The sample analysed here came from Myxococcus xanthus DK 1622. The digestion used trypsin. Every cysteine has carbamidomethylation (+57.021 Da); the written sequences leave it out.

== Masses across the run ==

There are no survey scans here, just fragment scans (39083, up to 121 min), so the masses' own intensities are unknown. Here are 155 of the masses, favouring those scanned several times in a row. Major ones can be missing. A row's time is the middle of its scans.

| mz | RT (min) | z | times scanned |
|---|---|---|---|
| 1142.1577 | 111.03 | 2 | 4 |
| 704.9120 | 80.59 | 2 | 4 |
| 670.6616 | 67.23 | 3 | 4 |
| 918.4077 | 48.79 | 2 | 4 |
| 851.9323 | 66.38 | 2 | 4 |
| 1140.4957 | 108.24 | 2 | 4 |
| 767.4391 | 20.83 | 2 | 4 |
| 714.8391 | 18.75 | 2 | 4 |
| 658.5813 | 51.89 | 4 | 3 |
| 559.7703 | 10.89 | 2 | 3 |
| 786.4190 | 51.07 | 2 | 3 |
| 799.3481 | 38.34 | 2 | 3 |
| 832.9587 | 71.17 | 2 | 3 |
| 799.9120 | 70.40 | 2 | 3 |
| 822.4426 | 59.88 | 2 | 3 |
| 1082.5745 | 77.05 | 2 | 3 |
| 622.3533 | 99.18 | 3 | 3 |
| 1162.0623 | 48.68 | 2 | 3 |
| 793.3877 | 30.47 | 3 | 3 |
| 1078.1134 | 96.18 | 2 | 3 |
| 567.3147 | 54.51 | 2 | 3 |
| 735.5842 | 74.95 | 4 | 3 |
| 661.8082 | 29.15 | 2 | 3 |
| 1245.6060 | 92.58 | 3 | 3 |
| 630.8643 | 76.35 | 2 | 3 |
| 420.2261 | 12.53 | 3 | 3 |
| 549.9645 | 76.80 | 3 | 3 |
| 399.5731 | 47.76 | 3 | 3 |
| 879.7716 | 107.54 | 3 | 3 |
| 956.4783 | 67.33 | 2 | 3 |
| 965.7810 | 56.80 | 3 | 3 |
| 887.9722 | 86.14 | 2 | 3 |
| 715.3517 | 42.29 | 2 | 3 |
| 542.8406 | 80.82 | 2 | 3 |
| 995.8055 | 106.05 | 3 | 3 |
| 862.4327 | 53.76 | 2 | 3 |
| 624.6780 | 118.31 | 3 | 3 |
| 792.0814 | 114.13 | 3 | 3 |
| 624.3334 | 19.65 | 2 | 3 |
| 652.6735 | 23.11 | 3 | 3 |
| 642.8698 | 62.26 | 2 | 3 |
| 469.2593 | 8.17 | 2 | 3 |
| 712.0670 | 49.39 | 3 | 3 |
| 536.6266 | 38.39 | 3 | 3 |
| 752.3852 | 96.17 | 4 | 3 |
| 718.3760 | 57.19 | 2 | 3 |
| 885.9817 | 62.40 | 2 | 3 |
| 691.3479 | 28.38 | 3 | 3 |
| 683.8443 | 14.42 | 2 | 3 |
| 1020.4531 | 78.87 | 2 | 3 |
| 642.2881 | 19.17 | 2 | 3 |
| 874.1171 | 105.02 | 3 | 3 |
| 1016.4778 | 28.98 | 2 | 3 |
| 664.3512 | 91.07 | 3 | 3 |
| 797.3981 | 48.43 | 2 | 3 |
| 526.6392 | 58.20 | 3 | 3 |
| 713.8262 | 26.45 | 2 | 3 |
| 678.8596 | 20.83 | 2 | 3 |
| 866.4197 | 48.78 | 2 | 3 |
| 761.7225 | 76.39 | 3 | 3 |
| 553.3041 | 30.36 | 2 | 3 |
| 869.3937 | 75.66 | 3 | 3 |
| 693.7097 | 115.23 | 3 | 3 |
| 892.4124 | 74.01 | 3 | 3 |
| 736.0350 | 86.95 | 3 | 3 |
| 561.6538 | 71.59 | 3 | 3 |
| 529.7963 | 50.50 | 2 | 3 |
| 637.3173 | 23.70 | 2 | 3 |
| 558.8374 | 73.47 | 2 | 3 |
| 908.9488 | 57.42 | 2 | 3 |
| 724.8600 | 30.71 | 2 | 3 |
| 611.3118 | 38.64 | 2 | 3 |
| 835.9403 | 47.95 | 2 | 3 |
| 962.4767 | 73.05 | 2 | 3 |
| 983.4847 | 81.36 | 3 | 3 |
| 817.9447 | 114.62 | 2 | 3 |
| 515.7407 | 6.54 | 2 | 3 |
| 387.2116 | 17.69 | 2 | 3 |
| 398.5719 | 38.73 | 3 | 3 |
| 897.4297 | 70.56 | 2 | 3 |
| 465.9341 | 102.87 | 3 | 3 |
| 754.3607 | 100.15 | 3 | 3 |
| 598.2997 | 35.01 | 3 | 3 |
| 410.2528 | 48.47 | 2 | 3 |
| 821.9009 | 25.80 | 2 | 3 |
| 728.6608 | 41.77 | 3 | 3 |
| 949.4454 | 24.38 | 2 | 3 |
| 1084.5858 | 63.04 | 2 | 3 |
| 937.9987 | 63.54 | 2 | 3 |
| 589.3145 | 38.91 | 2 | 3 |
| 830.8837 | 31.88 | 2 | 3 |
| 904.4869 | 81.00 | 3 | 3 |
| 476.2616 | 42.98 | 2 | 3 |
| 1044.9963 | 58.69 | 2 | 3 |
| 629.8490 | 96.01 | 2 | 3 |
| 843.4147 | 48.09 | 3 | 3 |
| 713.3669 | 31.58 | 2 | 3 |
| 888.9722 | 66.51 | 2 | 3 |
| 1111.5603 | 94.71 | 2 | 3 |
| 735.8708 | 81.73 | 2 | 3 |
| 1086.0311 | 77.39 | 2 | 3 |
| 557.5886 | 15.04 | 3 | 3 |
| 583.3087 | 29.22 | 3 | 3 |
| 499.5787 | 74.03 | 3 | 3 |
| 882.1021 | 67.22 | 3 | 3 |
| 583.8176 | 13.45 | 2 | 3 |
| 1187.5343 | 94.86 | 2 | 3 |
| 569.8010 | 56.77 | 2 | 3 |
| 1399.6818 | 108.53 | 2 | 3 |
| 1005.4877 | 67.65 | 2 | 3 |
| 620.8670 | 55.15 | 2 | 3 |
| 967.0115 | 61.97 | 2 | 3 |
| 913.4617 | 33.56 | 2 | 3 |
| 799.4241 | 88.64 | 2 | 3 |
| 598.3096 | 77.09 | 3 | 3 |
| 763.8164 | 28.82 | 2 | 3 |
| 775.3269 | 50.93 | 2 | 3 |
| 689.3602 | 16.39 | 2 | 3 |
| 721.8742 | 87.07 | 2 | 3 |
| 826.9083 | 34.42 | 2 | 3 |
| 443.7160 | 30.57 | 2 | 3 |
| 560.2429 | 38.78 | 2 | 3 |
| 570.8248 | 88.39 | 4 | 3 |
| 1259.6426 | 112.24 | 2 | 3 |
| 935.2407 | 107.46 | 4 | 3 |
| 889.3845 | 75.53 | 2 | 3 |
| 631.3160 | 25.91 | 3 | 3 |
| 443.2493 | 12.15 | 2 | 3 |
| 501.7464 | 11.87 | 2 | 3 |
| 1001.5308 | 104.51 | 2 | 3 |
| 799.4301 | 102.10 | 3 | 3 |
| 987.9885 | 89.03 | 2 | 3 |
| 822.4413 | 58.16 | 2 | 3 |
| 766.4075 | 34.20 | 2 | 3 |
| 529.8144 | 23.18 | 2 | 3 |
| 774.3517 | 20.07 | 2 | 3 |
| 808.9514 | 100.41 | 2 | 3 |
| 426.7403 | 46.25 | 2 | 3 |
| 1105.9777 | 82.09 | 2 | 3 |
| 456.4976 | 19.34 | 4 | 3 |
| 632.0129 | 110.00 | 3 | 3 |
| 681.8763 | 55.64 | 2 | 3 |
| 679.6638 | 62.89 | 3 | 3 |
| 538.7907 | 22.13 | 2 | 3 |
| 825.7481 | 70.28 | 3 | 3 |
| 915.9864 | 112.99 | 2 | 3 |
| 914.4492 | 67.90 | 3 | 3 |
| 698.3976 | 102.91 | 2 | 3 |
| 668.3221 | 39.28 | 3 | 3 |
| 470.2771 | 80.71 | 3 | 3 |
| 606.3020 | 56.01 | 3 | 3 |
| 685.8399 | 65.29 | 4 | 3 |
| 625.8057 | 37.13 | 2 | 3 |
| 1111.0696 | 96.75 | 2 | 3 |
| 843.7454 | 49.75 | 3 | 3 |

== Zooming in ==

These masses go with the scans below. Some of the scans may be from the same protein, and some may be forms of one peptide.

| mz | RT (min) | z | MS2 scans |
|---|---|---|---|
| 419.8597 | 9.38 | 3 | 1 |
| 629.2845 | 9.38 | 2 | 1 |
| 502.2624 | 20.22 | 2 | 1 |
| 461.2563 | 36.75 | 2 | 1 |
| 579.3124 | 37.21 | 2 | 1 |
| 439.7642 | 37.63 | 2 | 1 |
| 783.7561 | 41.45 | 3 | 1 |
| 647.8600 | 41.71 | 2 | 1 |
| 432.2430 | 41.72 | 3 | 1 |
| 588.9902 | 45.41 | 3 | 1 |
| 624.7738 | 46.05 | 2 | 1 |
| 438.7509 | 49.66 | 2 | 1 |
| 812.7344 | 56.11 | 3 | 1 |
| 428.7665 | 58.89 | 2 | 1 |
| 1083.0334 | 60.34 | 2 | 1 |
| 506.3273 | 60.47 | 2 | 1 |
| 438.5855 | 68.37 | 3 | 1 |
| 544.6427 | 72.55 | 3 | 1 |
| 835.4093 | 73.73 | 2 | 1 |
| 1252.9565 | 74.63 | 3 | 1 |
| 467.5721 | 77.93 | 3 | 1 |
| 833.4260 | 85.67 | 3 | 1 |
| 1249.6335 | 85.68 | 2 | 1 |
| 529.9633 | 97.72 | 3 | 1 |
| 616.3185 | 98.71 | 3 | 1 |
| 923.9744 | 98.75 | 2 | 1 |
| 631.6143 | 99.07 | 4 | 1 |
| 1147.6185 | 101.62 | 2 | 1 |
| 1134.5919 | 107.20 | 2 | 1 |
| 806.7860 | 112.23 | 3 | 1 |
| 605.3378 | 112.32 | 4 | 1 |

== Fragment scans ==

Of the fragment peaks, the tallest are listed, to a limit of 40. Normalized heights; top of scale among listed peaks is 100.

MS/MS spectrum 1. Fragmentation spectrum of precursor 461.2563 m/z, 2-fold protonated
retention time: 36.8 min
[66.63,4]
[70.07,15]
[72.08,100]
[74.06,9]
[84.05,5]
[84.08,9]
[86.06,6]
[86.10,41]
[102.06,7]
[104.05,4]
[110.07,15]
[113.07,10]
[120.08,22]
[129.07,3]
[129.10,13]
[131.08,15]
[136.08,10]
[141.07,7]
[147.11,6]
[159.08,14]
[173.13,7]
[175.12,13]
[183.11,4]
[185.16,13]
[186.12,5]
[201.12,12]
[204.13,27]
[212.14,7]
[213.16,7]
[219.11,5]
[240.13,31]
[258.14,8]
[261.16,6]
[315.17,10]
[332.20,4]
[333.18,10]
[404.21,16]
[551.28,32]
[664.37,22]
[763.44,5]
Sequences that fit:
* GTVLFAEGK - 0.99
Protein: Cyclic nucleotide-binding domain protein (MXAN_3782, Q1D5V9)
Assignments: 72.08 is immonium V, 86.10 is immonium L/I, 551.28 is y5, 240.13 is b3-H2O, 204.13 is y2, 120.08 is immonium F, 664.37 is y6, 404.21 is y4, 131.08 is a2, 159.08 is b2, 129.10 is y1-H2O, 185.16 is int VL-CO, 201.12 is int TV, 333.18 is y3, 315.17 is y3-H2O, 74.06 is immonium T, 84.08 is immonium K-NH3, 258.14 is b3, 213.16 is int VL, 102.06 is immonium E, 173.13 is int TV-CO, 141.07 is b2-H2O, 147.11 is y1, 261.16 is int LF, 763.44 is y7, 186.12 is y2-H2O, 84.05 is immonium E-H2O, 219.11 is int FA, 183.11 is int TV-H2O, 332.20 is int LFA

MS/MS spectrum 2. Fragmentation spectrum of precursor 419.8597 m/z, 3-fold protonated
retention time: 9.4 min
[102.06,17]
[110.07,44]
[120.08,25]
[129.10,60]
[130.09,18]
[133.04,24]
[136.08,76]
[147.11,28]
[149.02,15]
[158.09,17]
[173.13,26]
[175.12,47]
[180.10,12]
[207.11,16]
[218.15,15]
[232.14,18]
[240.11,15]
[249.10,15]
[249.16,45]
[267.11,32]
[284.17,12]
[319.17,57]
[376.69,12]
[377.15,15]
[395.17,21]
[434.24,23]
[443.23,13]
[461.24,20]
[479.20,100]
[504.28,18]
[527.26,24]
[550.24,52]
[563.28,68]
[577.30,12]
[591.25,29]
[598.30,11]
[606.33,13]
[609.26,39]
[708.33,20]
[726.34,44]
Sequences that fit:
* EHQVDVACSGR - 0.99
Protein: histidine kinase (MXAN_0195, Q1DFU6)
Assignments: 479.20 is y4, 319.17 is y3, 550.24 is y5, 175.12 is y1, 110.07 is immonium H, 609.26 is b5, 267.11 is b2, 591.25 is b5-H2O, 133.04 is immonium C(cam), 395.17 is b3, 708.33 is b6, 232.14 is y2, 102.06 is a1, 158.09 is y1-NH3, 240.11 is y4^2, 377.15 is b3-H2O, 249.10 is b2-H2O

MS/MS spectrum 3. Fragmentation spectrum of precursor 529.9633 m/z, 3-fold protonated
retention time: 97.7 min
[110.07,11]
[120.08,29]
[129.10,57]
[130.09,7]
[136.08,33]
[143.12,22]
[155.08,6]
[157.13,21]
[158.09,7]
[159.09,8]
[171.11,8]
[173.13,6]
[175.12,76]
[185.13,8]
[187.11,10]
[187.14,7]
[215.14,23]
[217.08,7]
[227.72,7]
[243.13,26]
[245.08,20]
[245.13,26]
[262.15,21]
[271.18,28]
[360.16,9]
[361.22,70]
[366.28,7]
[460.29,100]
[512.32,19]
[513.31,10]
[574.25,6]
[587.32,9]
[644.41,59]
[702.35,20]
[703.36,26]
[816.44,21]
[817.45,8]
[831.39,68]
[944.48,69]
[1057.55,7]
Sequences that fit:
* KPFDVDELLAVVSR - 0.99
Protein: Sigma-54 dependent DNA-binding reponse regulator (MXAN_3811, Q1D5T0)
Assignments: 460.29 is y4, 175.12 is y1, 361.22 is y3, 944.48 is b8, 831.39 is b7, 644.41 is y6, 120.08 is immonium F, 245.13 is y2-NH3, 243.13 is int EL, 215.14 is int EL-CO, 143.12 is int AV-CO, 157.13 is int LA-CO, 262.15 is y2, 702.35 is b6, 245.08 is int DE, 513.31 is y5-H2O, 187.11 is int VS, 587.32 is b5, 360.16 is int PFD, 171.11 is int AV, 185.13 is int LA, 158.09 is y1-NH3, 1057.55 is b9, 217.08 is int DE-CO, 574.25 is int PFDVD

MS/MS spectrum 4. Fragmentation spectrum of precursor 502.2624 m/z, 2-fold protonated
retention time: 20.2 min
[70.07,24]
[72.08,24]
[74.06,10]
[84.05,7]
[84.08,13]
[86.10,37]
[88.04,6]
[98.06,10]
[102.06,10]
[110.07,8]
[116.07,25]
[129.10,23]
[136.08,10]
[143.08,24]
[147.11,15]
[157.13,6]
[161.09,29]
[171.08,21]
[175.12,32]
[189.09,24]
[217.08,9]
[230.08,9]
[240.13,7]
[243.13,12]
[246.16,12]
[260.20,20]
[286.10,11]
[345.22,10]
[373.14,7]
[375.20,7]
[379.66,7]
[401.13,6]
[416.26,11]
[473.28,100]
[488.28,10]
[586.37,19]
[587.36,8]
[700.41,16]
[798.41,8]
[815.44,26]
Sequences that fit:
* STDNLGAVAR - 0.99
Protein: RNA methyltransferase, TrmH family (MXAN_2082, Q1DAL2)
Assignments: 473.28 is y5, 86.10 is immonium L/I, 175.12 is y1, 161.09 is a2, 815.44 is y8, 189.09 is b2, 72.08 is immonium V, 171.08 is b2-H2O, 586.37 is y6, 700.41 is y7, 246.16 is y2, 416.26 is y4, 286.10 is b3-H2O, 74.06 is immonium T, 345.22 is y3, 217.08 is int TD, 230.08 is int DN, 798.41 is y8-NH3, 401.13 is b4-NH3, 88.04 is immonium D

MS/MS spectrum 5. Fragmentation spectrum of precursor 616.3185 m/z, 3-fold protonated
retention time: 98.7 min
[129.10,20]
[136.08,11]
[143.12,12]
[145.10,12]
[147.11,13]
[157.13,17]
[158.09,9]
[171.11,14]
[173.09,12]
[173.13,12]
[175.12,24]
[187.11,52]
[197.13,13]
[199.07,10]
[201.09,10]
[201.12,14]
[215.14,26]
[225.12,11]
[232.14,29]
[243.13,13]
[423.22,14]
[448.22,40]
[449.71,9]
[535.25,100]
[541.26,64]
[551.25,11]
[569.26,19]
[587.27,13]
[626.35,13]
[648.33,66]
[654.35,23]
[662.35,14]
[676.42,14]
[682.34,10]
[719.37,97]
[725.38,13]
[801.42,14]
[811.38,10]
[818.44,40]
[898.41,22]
Sequences that fit:
* ELENTLESLVALSSEGR - 0.99
Protein: Sigma-54 dependent DNA-binding reponse regulator (MXAN_3811, Q1D5T0)
Assignments: 535.25 is y5, 719.37 is y7, 648.33 is y6, 818.44 is y8, 448.22 is y4, 232.14 is y2, 215.14 is a2, 175.12 is y1, 898.41 is b8-H2O, 569.26 is b5-H2O, 171.11 is int VA, 201.12 is int SL, 243.13 is b2, 587.27 is b5, 173.13 is int SL-CO, 143.12 is int VA-CO, 225.12 is b2-H2O, 682.34 is b6-H2O, 811.38 is b7-H2O, 158.09 is y1-NH3

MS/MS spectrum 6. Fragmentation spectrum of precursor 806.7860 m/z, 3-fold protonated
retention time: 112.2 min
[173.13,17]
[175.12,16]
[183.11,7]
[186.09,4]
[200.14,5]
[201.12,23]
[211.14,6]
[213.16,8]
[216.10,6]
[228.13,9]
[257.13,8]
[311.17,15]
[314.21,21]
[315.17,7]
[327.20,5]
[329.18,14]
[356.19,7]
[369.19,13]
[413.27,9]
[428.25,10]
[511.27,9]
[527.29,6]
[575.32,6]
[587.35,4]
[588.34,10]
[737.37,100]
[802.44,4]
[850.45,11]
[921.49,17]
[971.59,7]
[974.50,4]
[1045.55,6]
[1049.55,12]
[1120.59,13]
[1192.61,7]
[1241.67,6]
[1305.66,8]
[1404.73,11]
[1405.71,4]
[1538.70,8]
Sequences that fit:
* LSQVFLNLVVNAAQAIPEGAAHR - 0.90
Protein: histidine kinase (MXAN_0195, Q1DFU6)
Assignments: 737.37 is y7, 201.12 is b2, 173.13 is a2, 921.49 is y9, 175.12 is y1, 311.17 is b3-H2O, 329.18 is b3, 369.19 is y7^2, 1120.59 is y11, 1049.55 is y10, 850.45 is y8, 1404.73 is y14, 428.25 is b4, 228.13 is int QV, 511.27 is y5, 213.16 is int LV, 257.13 is int NAA, 1305.66 is y13, 183.11 is b2-H2O, 315.17 is int SQV, 356.19 is int VNAA, 216.10 is int SQ, 575.32 is b5, 211.14 is int IP, 200.14 is int QV-CO, 327.20 is int NLV, 186.09 is int NA, 802.44 is b7

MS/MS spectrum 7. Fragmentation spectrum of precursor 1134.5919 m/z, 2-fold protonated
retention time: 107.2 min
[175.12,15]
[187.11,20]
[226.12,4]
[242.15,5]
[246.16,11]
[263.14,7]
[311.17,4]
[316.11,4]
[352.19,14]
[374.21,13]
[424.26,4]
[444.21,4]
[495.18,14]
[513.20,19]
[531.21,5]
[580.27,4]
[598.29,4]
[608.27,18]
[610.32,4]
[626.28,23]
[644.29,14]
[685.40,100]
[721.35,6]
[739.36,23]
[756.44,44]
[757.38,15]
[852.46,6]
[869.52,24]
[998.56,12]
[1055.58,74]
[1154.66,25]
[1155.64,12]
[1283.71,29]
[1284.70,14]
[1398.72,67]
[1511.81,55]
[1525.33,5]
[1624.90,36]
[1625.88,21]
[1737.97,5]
Sequences that fit:
* EADGGTLLLDEVGELAPTLQAR - 0.99
Protein: Sigma-54 dependent DNA-binding reponse regulator (MXAN_3811, Q1D5T0)
Assignments: 685.40 is y6, 1055.58 is y10, 1398.72 is y13, 1511.81 is y14, 756.44 is y7, 1624.90 is y15, 1283.71 is y12, 1154.66 is y11, 869.52 is y8, 626.28 is b7-H2O, 739.36 is b8-H2O, 513.20 is b6-H2O, 757.38 is b8, 175.12 is y1, 644.29 is b7, 374.21 is y3, 998.56 is y9, 246.16 is y2, 852.46 is b9-H2O, 531.21 is b6, 1737.97 is y16, 242.15 is int LQ, 316.11 is b3

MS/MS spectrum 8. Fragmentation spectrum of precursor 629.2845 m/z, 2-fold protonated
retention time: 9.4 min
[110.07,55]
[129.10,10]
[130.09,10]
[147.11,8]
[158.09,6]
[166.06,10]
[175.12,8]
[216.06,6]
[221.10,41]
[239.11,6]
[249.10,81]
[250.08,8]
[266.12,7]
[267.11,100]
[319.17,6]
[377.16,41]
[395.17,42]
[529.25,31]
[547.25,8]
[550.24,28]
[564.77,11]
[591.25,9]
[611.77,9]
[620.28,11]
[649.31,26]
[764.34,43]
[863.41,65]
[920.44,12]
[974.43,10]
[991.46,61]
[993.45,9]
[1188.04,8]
Same neutral mass as scan 2, in a different charge state and at about the same time. Recurring here: that scan's b2, b3, y1, y3 and y5.
Sequences that fit:
* EHQVDVACSGR - 0.99
Protein: histidine kinase (MXAN_0195, Q1DFU6)
Assignments: 267.11 is b2, 249.10 is b2-H2O, 863.41 is y8, 991.46 is y9, 110.07 is immonium H, 764.34 is y7, 395.17 is b3, 377.16 is b3-H2O, 550.24 is y5, 649.31 is y6, 620.28 is parent-H2O^2, 564.77 is y10^2, 974.43 is y9-NH3, 591.25 is b5-H2O, 175.12 is y1, 266.12 is int HQ, 319.17 is y3, 158.09 is y1-NH3, 239.11 is a2

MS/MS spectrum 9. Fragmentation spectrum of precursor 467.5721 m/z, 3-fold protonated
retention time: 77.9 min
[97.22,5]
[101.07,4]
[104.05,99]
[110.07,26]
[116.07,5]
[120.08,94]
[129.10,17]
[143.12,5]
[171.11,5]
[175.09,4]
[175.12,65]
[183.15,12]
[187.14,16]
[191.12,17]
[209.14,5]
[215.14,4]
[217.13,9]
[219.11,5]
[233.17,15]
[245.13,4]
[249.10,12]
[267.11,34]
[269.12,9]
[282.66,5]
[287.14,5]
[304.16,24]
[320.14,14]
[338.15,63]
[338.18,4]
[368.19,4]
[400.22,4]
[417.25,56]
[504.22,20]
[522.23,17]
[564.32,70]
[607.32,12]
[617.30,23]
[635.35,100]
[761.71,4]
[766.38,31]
Sequences that fit:
* EHAPSLMAFLER - 0.99
Protein: Sodium ABC transporter, permease protein (MXAN_6826, Q1CXD0)
Assignments: 635.35 is y5, 104.05 is immonium M, 120.08 is immonium F, 564.32 is y4, 175.12 is y1, 338.15 is b3, 417.25 is y3, 267.11 is b2, 110.07 is immonium H, 304.16 is y2, 617.30 is b6-H2O, 504.22 is b5-H2O, 191.12 is int AF-CO, 522.23 is b5, 320.14 is b3-H2O, 249.10 is b2-H2O, 217.13 is int LM-CO, 287.14 is y2-NH3, 282.66 is y4^2, 219.11 is int AF, 400.22 is y3-NH3, 245.13 is int LM

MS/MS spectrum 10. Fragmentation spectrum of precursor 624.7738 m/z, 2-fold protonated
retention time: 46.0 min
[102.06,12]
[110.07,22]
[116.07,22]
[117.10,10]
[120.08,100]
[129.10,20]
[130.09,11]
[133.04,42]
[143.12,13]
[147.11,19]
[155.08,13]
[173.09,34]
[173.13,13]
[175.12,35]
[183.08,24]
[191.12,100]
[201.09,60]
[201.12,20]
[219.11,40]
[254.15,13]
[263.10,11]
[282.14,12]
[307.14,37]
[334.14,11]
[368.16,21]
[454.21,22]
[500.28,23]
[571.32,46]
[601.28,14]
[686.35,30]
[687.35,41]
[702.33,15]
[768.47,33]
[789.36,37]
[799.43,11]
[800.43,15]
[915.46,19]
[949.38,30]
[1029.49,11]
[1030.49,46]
Sequences that fit:
* EAVCSTFFCK - 0.99
Protein: Uncharacterized protein (MXAN_2344, Q1D9V9)
Assignments: 120.08 is immonium F, 201.09 is b2, 133.04 is immonium C(cam), 789.36 is y6, 307.14 is y2, 173.09 is a2, 183.08 is b2-H2O, 454.21 is y3, 129.10 is y1-H2O, 147.11 is y1, 702.33 is y5, 601.28 is y4, 102.06 is a1, 282.14 is b3-H2O, 130.09 is y1-NH3
Another precursor seems to contribute: AFDDLDAPVER [z=2] - 175.12 is y1, 219.11 is b2, 334.14 is b3, 500.28 is y4, 571.32 is y5, 686.35 is y6, 799.43 is y7, 1029.49 is y9

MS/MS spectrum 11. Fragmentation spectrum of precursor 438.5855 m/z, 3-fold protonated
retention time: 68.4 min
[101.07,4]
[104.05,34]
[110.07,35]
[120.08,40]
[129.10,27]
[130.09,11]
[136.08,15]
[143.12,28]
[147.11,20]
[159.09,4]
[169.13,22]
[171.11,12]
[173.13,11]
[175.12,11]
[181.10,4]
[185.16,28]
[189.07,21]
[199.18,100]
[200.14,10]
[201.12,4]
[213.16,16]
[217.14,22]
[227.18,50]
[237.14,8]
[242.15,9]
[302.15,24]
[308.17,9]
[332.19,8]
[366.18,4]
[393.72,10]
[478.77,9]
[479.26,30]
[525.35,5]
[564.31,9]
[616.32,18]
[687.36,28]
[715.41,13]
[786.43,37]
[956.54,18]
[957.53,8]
Sequences that fit:
* LLMGIVAHFGQK - 0.99
Protein: Cyclic nucleotide-binding domain protein (MXAN_3782, Q1D5V9)
Assignments: 199.18 is a2, 227.18 is b2, 120.08 is immonium F, 786.43 is y7, 110.07 is immonium H, 104.05 is immonium M, 479.26 is y4, 143.12 is int GI-CO, 687.36 is y6, 185.16 is int IV-CO, 129.10 is y1-H2O, 302.15 is int LMG, 189.07 is int MG, 147.11 is y1, 616.32 is y5, 956.54 is y9, 213.16 is int IV, 171.11 is int GI, 130.09 is y1-NH3, 393.72 is y7^2, 478.77 is y9^2, 308.17 is int VAH, 332.19 is y3, 101.07 is immonium Q

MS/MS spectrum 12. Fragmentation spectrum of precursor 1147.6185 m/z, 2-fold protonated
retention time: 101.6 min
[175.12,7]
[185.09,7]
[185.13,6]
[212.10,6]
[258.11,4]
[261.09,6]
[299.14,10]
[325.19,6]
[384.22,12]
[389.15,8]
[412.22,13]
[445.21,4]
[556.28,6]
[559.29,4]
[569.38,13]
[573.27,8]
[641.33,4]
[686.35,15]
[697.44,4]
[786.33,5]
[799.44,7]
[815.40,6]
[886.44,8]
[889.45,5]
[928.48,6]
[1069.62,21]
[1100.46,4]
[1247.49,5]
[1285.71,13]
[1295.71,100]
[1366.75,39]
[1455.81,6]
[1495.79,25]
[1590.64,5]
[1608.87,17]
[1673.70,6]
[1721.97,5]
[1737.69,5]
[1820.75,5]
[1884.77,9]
Sequences that fit:
* ALMEQLLEAPEPFQGAPVVVR - 0.99
Protein: histidine kinase (MXAN_0195, Q1DFU6)
Assignments: 1295.71 is y12, 1366.75 is y13, 1495.79 is y14, 1069.62 is y10, 1608.87 is y15, 686.35 is b6, 569.38 is y5, 389.15 is int MEQ, 573.27 is b5, 175.12 is y1, 799.44 is b7, 261.09 is int ME, 185.13 is b2, 928.48 is b8, 325.19 is int GAPV, 1721.97 is y16, 258.11 is int EQ, 445.21 is b4, 697.44 is y7
Another precursor seems to contribute: SPNIFFEDVM[Oxidation]AQDDDFFDK [z=2] - 185.09 is b2, 299.14 is b3, 412.22 is b4, 556.28 is y4, 559.29 is b5, 786.33 is y6, 1100.46 is y9, 1247.49 is y10, 1590.64 is y13, 1737.69 is y14, 1884.77 is y15

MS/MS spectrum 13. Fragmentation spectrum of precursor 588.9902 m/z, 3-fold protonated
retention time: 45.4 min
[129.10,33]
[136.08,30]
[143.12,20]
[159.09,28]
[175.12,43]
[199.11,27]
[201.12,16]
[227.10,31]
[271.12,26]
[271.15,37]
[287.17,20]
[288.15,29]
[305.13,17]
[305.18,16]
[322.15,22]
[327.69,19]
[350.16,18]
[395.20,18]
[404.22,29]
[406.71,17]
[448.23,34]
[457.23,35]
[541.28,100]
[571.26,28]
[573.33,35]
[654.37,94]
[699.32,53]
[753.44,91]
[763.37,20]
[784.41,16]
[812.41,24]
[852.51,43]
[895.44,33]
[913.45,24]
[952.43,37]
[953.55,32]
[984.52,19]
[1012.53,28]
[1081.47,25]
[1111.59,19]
Sequences that fit:
* MRPGEQLTVVLHQTR - 0.99
Protein: RNA methyltransferase, TrmH family (MXAN_2082, Q1DAL2)
Assignments: 541.28 is y4, 654.37 is y5, 753.44 is y6, 699.32 is b6, 175.12 is y1, 852.51 is y7, 271.15 is y4^2, 457.23 is b8^2, 448.23 is b8-H2O^2, 895.44 is b8-H2O, 953.55 is y8, 288.15 is b2, 404.22 is y3, 1012.53 is b9, 571.26 is b5, 271.12 is b2-NH3, 913.45 is b8, 812.41 is b7, 1111.59 is b10, 984.52 is a9, 327.69 is y5^2, 350.16 is b6^2, 406.71 is b7^2, 784.41 is a7, 201.12 is int TV

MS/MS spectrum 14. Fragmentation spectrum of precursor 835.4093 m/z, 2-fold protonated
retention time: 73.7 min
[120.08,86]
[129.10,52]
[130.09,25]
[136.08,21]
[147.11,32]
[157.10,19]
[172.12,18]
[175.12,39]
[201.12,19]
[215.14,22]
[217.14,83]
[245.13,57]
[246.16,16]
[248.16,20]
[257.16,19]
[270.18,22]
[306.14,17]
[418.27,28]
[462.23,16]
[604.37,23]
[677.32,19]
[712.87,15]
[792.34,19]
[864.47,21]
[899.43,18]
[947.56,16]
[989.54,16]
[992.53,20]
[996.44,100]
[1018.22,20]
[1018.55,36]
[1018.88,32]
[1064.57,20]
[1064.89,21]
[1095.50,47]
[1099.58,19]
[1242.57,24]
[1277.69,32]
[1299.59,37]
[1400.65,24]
Sequences that fit:
* GVLTGFVGFDNTSEAR - 0.99
Protein: histidine kinase (MXAN_0195, Q1DFU6)
Assignments: 996.44 is y9, 120.08 is immonium F, 129.10 is a2, 1095.50 is y10, 175.12 is y1, 1299.59 is y12, 1242.57 is y11, 1400.65 is y13, 215.14 is int LT, 270.18 is b3, 677.32 is y6, 792.34 is y7, 157.10 is b2, 306.14 is int TGF, 246.16 is y2, 462.23 is y4

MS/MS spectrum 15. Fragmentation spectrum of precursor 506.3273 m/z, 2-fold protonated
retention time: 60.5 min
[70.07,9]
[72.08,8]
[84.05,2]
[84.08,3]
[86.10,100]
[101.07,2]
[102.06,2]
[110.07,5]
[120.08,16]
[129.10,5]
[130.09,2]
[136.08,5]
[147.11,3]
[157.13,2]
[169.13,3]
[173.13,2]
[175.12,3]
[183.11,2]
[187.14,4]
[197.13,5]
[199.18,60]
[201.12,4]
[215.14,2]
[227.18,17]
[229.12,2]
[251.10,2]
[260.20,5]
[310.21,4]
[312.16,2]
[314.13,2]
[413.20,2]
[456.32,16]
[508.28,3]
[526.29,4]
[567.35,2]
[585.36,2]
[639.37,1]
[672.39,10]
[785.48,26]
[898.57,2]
Sequences that fit:
* LILSEPVLK - 0.99
Protein: RNA methyltransferase, TrmH family (MXAN_2082, Q1DAL2)
Assignments: 86.10 is immonium L/I, 199.18 is a2, 785.48 is y7, 227.18 is b2, 456.32 is y4, 672.39 is y6, 70.07 is immonium P, 72.08 is immonium V, 260.20 is y2, 129.10 is y1-H2O, 197.13 is int PV, 310.21 is int PVL, 201.12 is int LS, 169.13 is int PV-CO, 147.11 is y1, 84.08 is immonium K-NH3, 183.11 is int LS-H2O, 413.20 is int SEPV, 585.36 is y5, 898.57 is y8, 130.09 is y1-NH3, 84.05 is immonium E-H2O, 314.13 is int SEP, 173.13 is int LS-CO, 567.35 is y5-H2O, 102.06 is immonium E

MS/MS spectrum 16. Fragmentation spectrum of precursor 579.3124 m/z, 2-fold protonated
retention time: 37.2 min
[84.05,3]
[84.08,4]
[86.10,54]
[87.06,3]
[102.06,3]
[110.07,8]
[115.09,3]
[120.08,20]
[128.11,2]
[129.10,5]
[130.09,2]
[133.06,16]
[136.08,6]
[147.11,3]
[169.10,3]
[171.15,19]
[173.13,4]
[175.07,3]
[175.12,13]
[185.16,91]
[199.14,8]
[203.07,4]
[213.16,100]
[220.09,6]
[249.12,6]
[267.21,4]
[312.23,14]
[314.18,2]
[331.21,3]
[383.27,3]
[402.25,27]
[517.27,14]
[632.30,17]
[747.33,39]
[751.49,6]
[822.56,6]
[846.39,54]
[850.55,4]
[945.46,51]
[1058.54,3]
Sequences that fit:
* VLVVDDDAGVR - 0.99
Protein: Sigma-54 dependent DNA-binding reponse regulator (MXAN_3811, Q1D5T0)
Assignments: 213.16 is b2, 185.16 is a2, 86.10 is immonium L/I, 846.39 is y8, 945.46 is y9, 747.33 is y7, 402.25 is y4, 171.15 is int VV-CO, 632.30 is y6, 312.23 is b3, 517.27 is y5, 175.12 is y1, 199.14 is int VV, 1058.54 is y10, 331.21 is y3

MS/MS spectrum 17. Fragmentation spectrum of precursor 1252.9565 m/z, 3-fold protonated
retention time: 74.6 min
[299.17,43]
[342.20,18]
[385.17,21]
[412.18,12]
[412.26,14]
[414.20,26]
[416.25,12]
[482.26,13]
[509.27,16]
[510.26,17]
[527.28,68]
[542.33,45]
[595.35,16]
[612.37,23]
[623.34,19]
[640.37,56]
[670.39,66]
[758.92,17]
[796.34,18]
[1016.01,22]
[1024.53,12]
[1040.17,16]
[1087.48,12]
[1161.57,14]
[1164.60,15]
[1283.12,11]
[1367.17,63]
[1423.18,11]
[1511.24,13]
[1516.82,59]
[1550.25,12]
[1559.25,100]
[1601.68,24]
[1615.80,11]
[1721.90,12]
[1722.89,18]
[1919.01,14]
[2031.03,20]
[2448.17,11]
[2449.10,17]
Sequences that fit:
* LDLGQLPSAEPAGADSGFPGASSDPVRPGPQDGAPGAGLK - 0.90
Protein: Sigma-54 dependent DNA-binding reponse regulator (MXAN_3811, Q1D5T0)
Assignments: 1559.25 is y34^2, 527.28 is b5, 670.39 is y8, 1367.17 is y30^2, 1516.82 is y16, 640.37 is b6, 542.33 is y6, 299.17 is int LGQ, 414.20 is int DLGQ, 612.37 is a6, 1016.01 is y22^2, 385.17 is int PSAE, 2031.03 is y22, 623.34 is b6-NH3, 342.20 is b3, 758.92 is y16^2, 510.26 is b5-NH3, 509.27 is b5-H2O, 1164.60 is y13, 412.26 is int LGQL, 1161.57 is y25^2, 412.18 is int PAGAD, 1550.25 is y34-H2O^2, 1024.53 is b10, 1283.12 is y28^2, 1615.80 is y35^2, 1423.18 is y31-NH3^2

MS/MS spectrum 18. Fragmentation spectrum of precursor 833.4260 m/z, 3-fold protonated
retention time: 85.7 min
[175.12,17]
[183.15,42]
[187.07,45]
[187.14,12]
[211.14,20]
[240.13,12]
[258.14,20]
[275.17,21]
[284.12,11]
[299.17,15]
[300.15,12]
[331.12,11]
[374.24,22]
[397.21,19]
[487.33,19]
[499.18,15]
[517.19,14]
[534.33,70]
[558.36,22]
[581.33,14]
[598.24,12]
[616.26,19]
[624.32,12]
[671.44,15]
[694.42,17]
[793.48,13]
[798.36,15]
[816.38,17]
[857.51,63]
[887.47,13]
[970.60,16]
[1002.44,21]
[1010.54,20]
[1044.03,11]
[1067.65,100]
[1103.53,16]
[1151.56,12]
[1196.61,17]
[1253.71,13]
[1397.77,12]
Sequences that fit:
* SAGGEDVSLGEVGSGEPLGELALVQK - 0.99
Protein: Cyclic nucleotide-binding domain protein (MXAN_3782, Q1D5V9)
Assignments: 1067.65 is y10, 534.33 is y10^2, 857.51 is y8, 187.07 is int GE, 183.15 is int PL-CO, 374.24 is y3, 558.36 is y5, 1002.44 is b11, 275.17 is y2, 211.14 is int PL, 258.14 is y2-NH3, 616.26 is b7, 397.21 is int GEPL, 487.33 is y4, 816.38 is b9, 970.60 is y9, 671.44 is y6, 798.36 is b9-H2O, 499.18 is b6-H2O, 517.19 is b6, 581.33 is int PLGELA, 1253.71 is y12, 300.15 is int LGE, 598.24 is b7-H2O, 1397.77 is y14, 331.12 is int GSGE, 284.12 is int GEP

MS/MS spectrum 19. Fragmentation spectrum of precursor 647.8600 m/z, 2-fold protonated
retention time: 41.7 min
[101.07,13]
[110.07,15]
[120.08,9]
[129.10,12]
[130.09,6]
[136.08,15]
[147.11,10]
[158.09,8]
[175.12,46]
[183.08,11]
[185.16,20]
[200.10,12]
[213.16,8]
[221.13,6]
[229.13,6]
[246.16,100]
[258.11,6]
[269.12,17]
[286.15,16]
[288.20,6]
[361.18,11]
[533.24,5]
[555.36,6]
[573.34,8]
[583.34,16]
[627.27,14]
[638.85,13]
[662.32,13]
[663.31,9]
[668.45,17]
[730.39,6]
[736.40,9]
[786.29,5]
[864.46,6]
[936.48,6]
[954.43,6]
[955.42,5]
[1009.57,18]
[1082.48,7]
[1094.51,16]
Sequences that fit:
* ERPEDIPVLAR - 0.99
Protein: Sigma-54 dependent DNA-binding reponse regulator (MXAN_3811, Q1D5T0)
Assignments: 246.16 is y2, 175.12 is y1, 185.16 is int VL-CO, 1009.57 is y9, 269.12 is b2-NH3, 668.45 is y6, 286.15 is b2, 583.34 is y10^2, 627.27 is b5, 638.85 is parent-H2O^2, 158.09 is y1-NH3, 213.16 is int VL, 229.13 is y2-NH3, 936.48 is b8, 555.36 is y5

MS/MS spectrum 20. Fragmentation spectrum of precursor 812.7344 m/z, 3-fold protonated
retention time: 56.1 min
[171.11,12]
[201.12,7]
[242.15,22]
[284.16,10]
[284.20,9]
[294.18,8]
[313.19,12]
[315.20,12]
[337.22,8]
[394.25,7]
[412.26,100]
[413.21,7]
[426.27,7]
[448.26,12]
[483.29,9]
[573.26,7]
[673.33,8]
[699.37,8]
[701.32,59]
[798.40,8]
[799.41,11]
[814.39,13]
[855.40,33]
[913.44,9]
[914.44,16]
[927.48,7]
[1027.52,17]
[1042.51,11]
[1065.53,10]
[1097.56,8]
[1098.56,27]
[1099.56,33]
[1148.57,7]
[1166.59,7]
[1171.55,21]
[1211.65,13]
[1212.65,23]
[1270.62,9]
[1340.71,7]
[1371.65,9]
Sequences that fit:
* DRAETQPGPLTVEDLDDTAPPAK - 0.99
Protein: Uncharacterized protein (MXAN_2344, Q1D9V9)
Assignments: 412.26 is y4, 701.32 is b6, 855.40 is b8, 242.15 is y5^2, 1171.55 is y11, 814.39 is y8, 315.20 is y3, 1042.51 is y10, 284.16 is y6-NH3^2, 1065.53 is b10, 483.29 is y5, 1270.62 is y12, 699.37 is y7, 673.33 is a6, 394.25 is y4-H2O, 1166.59 is b11, 927.48 is y9, 1148.57 is b11-H2O, 573.26 is b5, 201.12 is y2-NH3
Another precursor seems to contribute: VAIQLAIDTGNIHEK [z=2] - 171.11 is b2, 284.20 is b3, 413.21 is y3, 913.44 is y8, 1097.56 is y10

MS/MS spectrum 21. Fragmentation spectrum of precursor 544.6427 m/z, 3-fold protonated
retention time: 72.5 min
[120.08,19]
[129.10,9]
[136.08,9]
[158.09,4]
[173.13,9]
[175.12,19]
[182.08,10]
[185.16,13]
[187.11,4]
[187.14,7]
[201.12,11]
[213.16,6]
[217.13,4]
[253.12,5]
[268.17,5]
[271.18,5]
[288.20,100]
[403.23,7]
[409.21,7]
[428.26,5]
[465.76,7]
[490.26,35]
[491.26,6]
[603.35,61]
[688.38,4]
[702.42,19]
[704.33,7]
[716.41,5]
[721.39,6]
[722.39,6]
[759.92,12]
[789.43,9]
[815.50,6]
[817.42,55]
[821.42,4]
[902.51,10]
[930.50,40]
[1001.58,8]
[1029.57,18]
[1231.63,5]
Sequences that fit:
* LSARPYELVISDLR - 0.99
Protein: Sigma-54 dependent DNA-binding reponse regulator (MXAN_3811, Q1D5T0)
Assignments: 288.20 is y2, 603.35 is y5, 817.42 is b7, 930.50 is b8, 490.26 is y4, 175.12 is y1, 702.42 is y6, 1029.57 is b9, 185.16 is int LV-CO, 759.92 is y13^2, 201.12 is b2, 902.51 is a8, 789.43 is a7, 136.08 is immonium Y, 173.13 is a2, 1001.58 is a9, 465.76 is b8^2, 403.23 is y3, 409.21 is b7^2, 815.50 is y7, 213.16 is int LV, 271.18 is y2-NH3, 716.41 is y12^2, 428.26 is b4, 688.38 is b6, 158.09 is y1-NH3

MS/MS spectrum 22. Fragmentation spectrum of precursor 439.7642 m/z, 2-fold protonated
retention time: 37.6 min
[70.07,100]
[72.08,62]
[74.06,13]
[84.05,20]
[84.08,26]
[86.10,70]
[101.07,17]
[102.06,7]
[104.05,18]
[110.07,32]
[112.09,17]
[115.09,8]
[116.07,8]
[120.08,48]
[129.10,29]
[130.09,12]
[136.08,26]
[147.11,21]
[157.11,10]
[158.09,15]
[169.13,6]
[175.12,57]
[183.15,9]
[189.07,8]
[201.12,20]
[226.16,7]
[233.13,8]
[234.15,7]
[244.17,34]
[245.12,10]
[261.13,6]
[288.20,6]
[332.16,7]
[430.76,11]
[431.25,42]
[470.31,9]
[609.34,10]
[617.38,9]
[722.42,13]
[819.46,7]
Sequences that fit:
* RLSLFSR - 0.99
Protein: Sigma-54 dependent DNA-binding reponse regulator (MXAN_3811, Q1D5T0)
Assignments: 86.10 is immonium L/I, 175.12 is y1, 120.08 is immonium F, 431.25 is parent-NH3^2, 112.09 is immonium R-NH3, 158.09 is y1-NH3, 722.42 is y6, 430.76 is parent-H2O^2, 609.34 is y5, 245.12 is y2-NH3, 157.11 is y1-H2O, 470.31 is b4, 617.38 is b5

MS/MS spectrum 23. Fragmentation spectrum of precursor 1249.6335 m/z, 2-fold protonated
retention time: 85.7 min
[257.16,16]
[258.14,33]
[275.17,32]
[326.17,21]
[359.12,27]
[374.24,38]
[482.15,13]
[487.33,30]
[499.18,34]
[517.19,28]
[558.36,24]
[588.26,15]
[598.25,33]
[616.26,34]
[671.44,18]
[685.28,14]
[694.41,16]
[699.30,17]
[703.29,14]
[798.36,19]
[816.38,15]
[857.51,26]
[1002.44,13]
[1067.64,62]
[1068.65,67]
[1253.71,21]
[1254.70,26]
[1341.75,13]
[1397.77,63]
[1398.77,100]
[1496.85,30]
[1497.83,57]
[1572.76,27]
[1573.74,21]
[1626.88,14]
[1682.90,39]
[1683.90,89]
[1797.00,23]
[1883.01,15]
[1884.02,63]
The same neutral mass as scan 18, in a different charge state and at about the same time. Shared peaks include that scan's y3, y4, y5, y6, y8, y10, y12 and y14.
Sequences that fit:
* SAGGEDVSLGEVGSGEPLGELALVQK - 0.99
Protein: Cyclic nucleotide-binding domain protein (MXAN_3782, Q1D5V9)
Assignments: 1398.77 is y14 iso1, 1068.65 is y10 iso1, 1397.77 is y14, 1067.64 is y10, 1682.90 is y17, 374.24 is y3, 616.26 is b7, 499.18 is b6-H2O, 598.25 is b7-H2O, 258.14 is y2-NH3, 275.17 is y2, 1496.85 is y15, 487.33 is y4, 517.19 is b6, 359.12 is int GGED, 857.51 is y8, 1254.70 is y12 iso1, 558.36 is y5, 1253.71 is y12, 798.36 is b9-H2O, 671.44 is y6, 257.16 is y2-H2O, 1883.01 is y19, 816.38 is b9, 588.26 is a7, 703.29 is b8, 685.28 is b8-H2O, 1002.44 is b11

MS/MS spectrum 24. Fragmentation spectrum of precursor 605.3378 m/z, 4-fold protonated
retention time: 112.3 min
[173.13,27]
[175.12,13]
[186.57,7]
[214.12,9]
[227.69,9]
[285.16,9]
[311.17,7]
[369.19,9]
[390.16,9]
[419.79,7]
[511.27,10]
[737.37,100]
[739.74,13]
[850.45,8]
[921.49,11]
The same neutral mass as scan 6, in a different charge state and at about the same time. Shared peaks include scan 6's y1, y5, y7, y7^2, y8 and y9.
Sequences that fit:
* LSQVFLNLVVNAAQAIPEGAAHR - 0.60
* something unlisted - 0.40
Protein: histidine kinase (MXAN_0195, Q1DFU6), if the peptide is right
Assignments: 737.37 is y7, 173.13 is a2, 175.12 is y1, 921.49 is y9, 511.27 is y5, 285.16 is int VNA, 369.19 is y7^2, 214.12 is int VN, 850.45 is y8, 311.17 is b3-H2O

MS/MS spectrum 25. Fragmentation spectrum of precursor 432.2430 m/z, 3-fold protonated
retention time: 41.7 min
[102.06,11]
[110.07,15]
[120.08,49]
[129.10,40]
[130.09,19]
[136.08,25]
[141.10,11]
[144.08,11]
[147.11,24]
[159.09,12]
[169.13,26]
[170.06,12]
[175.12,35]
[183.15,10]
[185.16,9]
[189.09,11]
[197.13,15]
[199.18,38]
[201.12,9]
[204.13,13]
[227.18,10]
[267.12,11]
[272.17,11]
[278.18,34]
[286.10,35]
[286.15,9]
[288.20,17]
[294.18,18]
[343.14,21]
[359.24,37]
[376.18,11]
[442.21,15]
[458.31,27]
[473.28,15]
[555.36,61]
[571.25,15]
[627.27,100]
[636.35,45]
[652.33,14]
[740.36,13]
Same neutral mass as scan 19, in a different charge state and at about the same time. Shared peaks include that scan's b2, b5, y1 and y5.
Sequences that fit:
* ERPEDIPVLAR - 0.98
Protein: Sigma-54 dependent DNA-binding reponse regulator (MXAN_3811, Q1D5T0)
Assignments: 627.27 is b5, 555.36 is y5, 359.24 is y3, 175.12 is y1, 278.18 is y5^2, 458.31 is y4, 740.36 is b6, 102.06 is a1, 286.15 is b2

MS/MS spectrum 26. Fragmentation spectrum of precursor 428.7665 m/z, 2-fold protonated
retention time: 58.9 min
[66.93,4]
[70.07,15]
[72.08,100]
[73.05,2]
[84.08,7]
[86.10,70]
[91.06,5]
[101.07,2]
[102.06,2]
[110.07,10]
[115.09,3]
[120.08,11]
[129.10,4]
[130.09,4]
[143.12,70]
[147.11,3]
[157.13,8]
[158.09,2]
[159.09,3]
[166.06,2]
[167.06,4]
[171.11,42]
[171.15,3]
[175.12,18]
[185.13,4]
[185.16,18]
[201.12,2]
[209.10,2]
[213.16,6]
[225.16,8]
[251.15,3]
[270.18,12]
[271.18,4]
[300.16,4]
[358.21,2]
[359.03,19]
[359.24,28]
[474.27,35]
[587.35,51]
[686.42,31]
Sequences that fit:
* GLVLDALR - 0.99
Protein: Sigma-54 dependent DNA-binding reponse regulator (MXAN_3811, Q1D5T0)
Assignments: 72.08 is immonium V, 86.10 is immonium L/I, 143.12 is a2, 587.35 is y5, 171.11 is b2, 474.27 is y4, 686.42 is y6, 359.24 is y3, 185.16 is int LV-CO, 175.12 is y1, 270.18 is b3, 157.13 is int AL-CO, 213.16 is int LV, 300.16 is int LDA, 271.18 is y2-NH3, 185.13 is int AL, 158.09 is y1-NH3

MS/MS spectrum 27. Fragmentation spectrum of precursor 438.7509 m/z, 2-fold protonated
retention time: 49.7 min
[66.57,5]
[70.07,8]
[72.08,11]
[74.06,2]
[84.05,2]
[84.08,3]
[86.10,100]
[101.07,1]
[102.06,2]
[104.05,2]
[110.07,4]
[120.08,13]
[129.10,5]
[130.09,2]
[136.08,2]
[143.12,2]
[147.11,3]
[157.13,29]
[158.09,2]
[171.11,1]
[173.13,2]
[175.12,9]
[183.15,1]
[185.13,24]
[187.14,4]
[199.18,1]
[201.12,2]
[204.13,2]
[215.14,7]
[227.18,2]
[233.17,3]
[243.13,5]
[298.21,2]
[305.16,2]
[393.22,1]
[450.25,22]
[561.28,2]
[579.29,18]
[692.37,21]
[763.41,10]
Sequences that fit:
* LALEGAFR - 0.99
Protein: Sigma-54 dependent DNA-binding reponse regulator (MXAN_3811, Q1D5T0)
Assignments: 86.10 is immonium L/I, 157.13 is a2, 185.13 is b2, 450.25 is y4, 692.37 is y6, 579.29 is y5, 120.08 is immonium F, 763.41 is y7, 175.12 is y1, 215.14 is int LE-CO, 243.13 is int LE, 305.16 is y2-NH3, 102.06 is immonium E, 561.28 is y5-H2O, 298.21 is b3, 158.09 is y1-NH3, 84.05 is immonium E-H2O, 393.22 is y3

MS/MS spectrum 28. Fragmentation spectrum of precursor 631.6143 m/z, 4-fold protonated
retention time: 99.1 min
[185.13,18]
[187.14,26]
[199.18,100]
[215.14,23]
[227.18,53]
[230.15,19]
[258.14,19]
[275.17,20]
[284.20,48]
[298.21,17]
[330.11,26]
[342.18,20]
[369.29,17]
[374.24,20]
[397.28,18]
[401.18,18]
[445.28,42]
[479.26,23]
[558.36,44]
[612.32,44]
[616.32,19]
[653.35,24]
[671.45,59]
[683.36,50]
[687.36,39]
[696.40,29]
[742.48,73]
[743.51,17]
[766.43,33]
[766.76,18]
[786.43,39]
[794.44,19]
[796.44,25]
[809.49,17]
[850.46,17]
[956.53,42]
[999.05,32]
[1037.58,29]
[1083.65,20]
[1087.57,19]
Compared with scan 11, the neutral mass is about 1209.69 Da heavier. Shared peaks include that scan's b2, y4, y5, y6, y7 and y9.
Sequences that fit:
* LLATKPQACVKLLMGIVAHFGQK - 0.90
Protein: Cyclic nucleotide-binding domain protein (MXAN_3782, Q1D5V9)
Assignments: 199.18 is a2, 227.18 is b2, 956.53 is y9, 687.36 is y6, 786.43 is y7, 766.43 is y21^3, 999.05 is y18^2, 479.26 is y4, 275.17 is y2, 258.14 is y2-NH3, 616.32 is y5, 1087.57 is y10, 298.21 is b3
Another precursor seems to contribute: IGLIGGGQIGGNLALLAVQK [z=3] - 284.20 is b3, 374.24 is y3, 397.28 is b4, 445.28 is y4, 558.36 is y5, 671.45 is y6, 696.40 is b8, 742.48 is y7, 809.49 is b9, 1037.58 is b12, 1083.65 is y11

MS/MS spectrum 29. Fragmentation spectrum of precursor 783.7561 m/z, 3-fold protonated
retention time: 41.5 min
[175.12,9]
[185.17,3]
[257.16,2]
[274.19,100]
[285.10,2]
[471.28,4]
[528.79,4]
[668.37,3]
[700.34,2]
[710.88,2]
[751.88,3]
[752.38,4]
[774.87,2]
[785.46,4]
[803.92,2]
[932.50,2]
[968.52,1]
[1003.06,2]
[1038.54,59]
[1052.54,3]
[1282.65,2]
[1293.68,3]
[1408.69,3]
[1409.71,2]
Sequences that fit:
* VLQEGEVRPVGEDRPVTVDVR - 0.45
* VIQEGEVRPVGEDRPVTVDVR - 0.45
I/L variants: identical fragment masses.
Protein: Sigma-54 dependent DNA-binding reponse regulator (MXAN_3811, Q1D5T0)
Assignments (top candidate): 274.19 is y2, 1038.54 is b19^2, 175.12 is y1, 528.79 is y9^2, 471.28 is y8^2, 785.46 is y7, 1293.68 is b12, 1408.69 is b13, 185.17 is a2, 257.16 is y2-NH3, 710.88 is y13-H2O^2

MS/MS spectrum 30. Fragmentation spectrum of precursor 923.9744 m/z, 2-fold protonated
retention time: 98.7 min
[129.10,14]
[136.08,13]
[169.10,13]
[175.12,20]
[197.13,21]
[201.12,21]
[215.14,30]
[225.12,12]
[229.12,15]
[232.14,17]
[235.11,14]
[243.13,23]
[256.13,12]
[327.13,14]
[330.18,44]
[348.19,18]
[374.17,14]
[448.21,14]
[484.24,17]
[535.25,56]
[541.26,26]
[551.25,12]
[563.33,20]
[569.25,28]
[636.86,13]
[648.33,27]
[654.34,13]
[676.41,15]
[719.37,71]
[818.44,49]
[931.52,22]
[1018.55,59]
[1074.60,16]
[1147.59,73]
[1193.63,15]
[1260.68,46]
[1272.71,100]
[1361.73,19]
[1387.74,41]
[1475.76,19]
The same neutral mass as scan 5, at another charge and at about the same time. The peaks in common include that scan's b2, y1, y2, y4, y5, y6, y7 and y8.
Sequences that fit:
* ELENTLESLVALSSEGR - 0.99
Protein: Sigma-54 dependent DNA-binding reponse regulator (MXAN_3811, Q1D5T0)
Assignments: 1147.59 is y11, 719.37 is y7, 1018.55 is y10, 535.25 is y5, 818.44 is y8, 1260.68 is y12, 215.14 is a2, 569.25 is b5-H2O, 648.33 is y6, 243.13 is b2, 931.52 is y9, 201.12 is int SL, 175.12 is y1, 1361.73 is y13, 232.14 is y2, 448.21 is y4, 225.12 is b2-H2O

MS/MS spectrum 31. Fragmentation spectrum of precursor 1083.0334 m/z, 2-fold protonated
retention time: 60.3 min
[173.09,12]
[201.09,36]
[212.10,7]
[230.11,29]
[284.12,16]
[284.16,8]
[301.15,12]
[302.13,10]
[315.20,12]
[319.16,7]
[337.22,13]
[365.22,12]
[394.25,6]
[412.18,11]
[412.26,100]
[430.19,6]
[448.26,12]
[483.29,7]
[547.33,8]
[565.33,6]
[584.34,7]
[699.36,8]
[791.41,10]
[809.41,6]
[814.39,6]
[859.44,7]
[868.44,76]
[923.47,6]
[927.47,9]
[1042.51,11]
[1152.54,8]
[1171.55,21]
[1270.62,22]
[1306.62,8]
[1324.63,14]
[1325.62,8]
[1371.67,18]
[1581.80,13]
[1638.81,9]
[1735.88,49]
Relative to scan 20, the neutral mass is about 271.13 Da lighter. Shared peaks include that scan's y4, y5, y7, y8, y9, y10, y11 and y12. Shifted by that mass: that scan's b5 to 302.13 (b3 here), b6 to 430.19 (b4 here).
Sequences that fit:
* AETQPGPLTVEDLDDTAPPAK - 0.99
Protein: Uncharacterized protein (MXAN_2344, Q1D9V9)
Assignments: 412.26 is y4, 868.44 is y17^2, 1735.88 is y17, 201.09 is b2, 230.11 is int TQ, 1270.62 is y12, 1171.55 is y11, 1371.67 is y13, 284.12 is b3-H2O, 1581.80 is y15, 173.09 is a2, 315.20 is y3, 365.22 is int PGPL, 412.18 is b4-H2O, 1042.51 is y10, 791.41 is y15^2, 302.13 is b3, 927.47 is y9, 1638.81 is y16, 699.36 is y7, 212.10 is int TQ-H2O, 584.34 is y6, 859.44 is y17-H2O^2, 483.29 is y5, 814.39 is y8, 923.47 is y18-H2O^2, 430.19 is b4, 394.25 is y4-H2O, 565.33 is int PGPLTV

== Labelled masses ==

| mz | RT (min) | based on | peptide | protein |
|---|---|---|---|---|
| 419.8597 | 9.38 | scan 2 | EHQVDVACSGR | histidine kinase (Q1DFU6) |
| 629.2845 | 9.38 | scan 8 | EHQVDVACSGR | histidine kinase (Q1DFU6) |
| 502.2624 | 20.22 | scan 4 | STDNLGAVAR | RNA methyltransferase, TrmH family (Q1DAL2) |
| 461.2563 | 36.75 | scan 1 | GTVLFAEGK | Cyclic nucleotide-binding domain protein (Q1D5V9) |
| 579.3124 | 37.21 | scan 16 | VLVVDDDAGVR | Sigma-54 dependent DNA-binding reponse regulator (Q1D5T0) |
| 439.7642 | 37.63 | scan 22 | RLSLFSR | Sigma-54 dependent DNA-binding reponse regulator (Q1D5T0) |
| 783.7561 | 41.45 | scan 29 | VLQEGEVRPVGEDRPVTVDVR (I or L uncertain) | Sigma-54 dependent DNA-binding reponse regulator (Q1D5T0) |
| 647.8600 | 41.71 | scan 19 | ERPEDIPVLAR | Sigma-54 dependent DNA-binding reponse regulator (Q1D5T0) |
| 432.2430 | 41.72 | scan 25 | ERPEDIPVLAR | Sigma-54 dependent DNA-binding reponse regulator (Q1D5T0) |
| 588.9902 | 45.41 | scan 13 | MRPGEQLTVVLHQTR | RNA methyltransferase, TrmH family (Q1DAL2) |
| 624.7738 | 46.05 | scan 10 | EAVCSTFFCK | Uncharacterized protein (Q1D9V9) |
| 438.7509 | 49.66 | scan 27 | LALEGAFR | Sigma-54 dependent DNA-binding reponse regulator (Q1D5T0) |
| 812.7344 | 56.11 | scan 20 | DRAETQPGPLTVEDLDDTAPPAK | Uncharacterized protein (Q1D9V9) |
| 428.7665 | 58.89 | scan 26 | GLVLDALR | Sigma-54 dependent DNA-binding reponse regulator (Q1D5T0) |
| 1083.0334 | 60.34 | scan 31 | AETQPGPLTVEDLDDTAPPAK | Uncharacterized protein (Q1D9V9) |
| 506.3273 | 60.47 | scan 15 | LILSEPVLK | RNA methyltransferase, TrmH family (Q1DAL2) |
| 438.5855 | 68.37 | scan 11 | LLMGIVAHFGQK | Cyclic nucleotide-binding domain protein (Q1D5V9) |
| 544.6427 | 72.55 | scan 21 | LSARPYELVISDLR | Sigma-54 dependent DNA-binding reponse regulator (Q1D5T0) |
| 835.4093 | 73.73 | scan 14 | GVLTGFVGFDNTSEAR | histidine kinase (Q1DFU6) |
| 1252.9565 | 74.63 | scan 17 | LDLGQLPSAEPAGADSGFPGASSDPVRPGPQDGAPGAGLK | Sigma-54 dependent DNA-binding reponse regulator (Q1D5T0) |
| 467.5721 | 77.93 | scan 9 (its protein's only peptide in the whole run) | EHAPSLMAFLER | Sodium ABC transporter, permease protein (Q1CXD0) (rests on one peptide) |
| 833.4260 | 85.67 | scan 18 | SAGGEDVSLGEVGSGEPLGELALVQK | Cyclic nucleotide-binding domain protein (Q1D5V9) |
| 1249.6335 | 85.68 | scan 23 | SAGGEDVSLGEVGSGEPLGELALVQK | Cyclic nucleotide-binding domain protein (Q1D5V9) |
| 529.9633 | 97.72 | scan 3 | KPFDVDELLAVVSR | Sigma-54 dependent DNA-binding reponse regulator (Q1D5T0) |
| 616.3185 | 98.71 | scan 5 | ELENTLESLVALSSEGR | Sigma-54 dependent DNA-binding reponse regulator (Q1D5T0) |
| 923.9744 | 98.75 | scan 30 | ELENTLESLVALSSEGR | Sigma-54 dependent DNA-binding reponse regulator (Q1D5T0) |
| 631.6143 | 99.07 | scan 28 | LLATKPQACVKLLMGIVAHFGQK | Cyclic nucleotide-binding domain protein (Q1D5V9) |
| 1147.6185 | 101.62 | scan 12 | ALMEQLLEAPEPFQGAPVVVR | histidine kinase (Q1DFU6) |
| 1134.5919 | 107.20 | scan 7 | EADGGTLLLDEVGELAPTLQAR | Sigma-54 dependent DNA-binding reponse regulator (Q1D5T0) |
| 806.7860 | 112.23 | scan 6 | LSQVFLNLVVNAAQAIPEGAAHR | histidine kinase (Q1DFU6) |
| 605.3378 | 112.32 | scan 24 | LSQVFLNLVVNAAQAIPEGAAHR (uncertain) | histidine kinase (Q1DFU6), if the peptide is right |

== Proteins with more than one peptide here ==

- Scans 1, 11, 18, 23 and 28: 4 peptides of Cyclic nucleotide-binding domain protein (MXAN_3782, Q1D5V9). These scans cover residues 38-46, 65-90 and 116-138 of its 156 residues.
- Scans 2, 6, 8, 12 and 14: 4 peptides of histidine kinase (MXAN_0195, Q1DFU6). These scans cover residues 284-299, 393-413, 713-735 and 863-873 of its 967 residues. Scan 24 may belong here too.
- Scans 3, 5, 7, 16, 17, 19, 21, 22, 25, 26, 27, 29 and 30: 11 peptides of Sigma-54 dependent DNA-binding reponse regulator (MXAN_3811, Q1D5T0). These scans cover residues 13-23, 51-64, 76-82, 112-125, 239-260, 264-284, 296-303, 322-332, 368-424 and 433-440 of its 477 residues.
- Scans 4, 13 and 15: 3 peptides of RNA methyltransferase, TrmH family (MXAN_2082, Q1DAL2). These scans cover residues 1-25 and 35-43 of its 243 residues.
- Scans 10, 20 and 31: 3 peptides of Uncharacterized protein (MXAN_2344, Q1D9V9). These scans cover residues 149-158 and 201-223 of its 364 residues.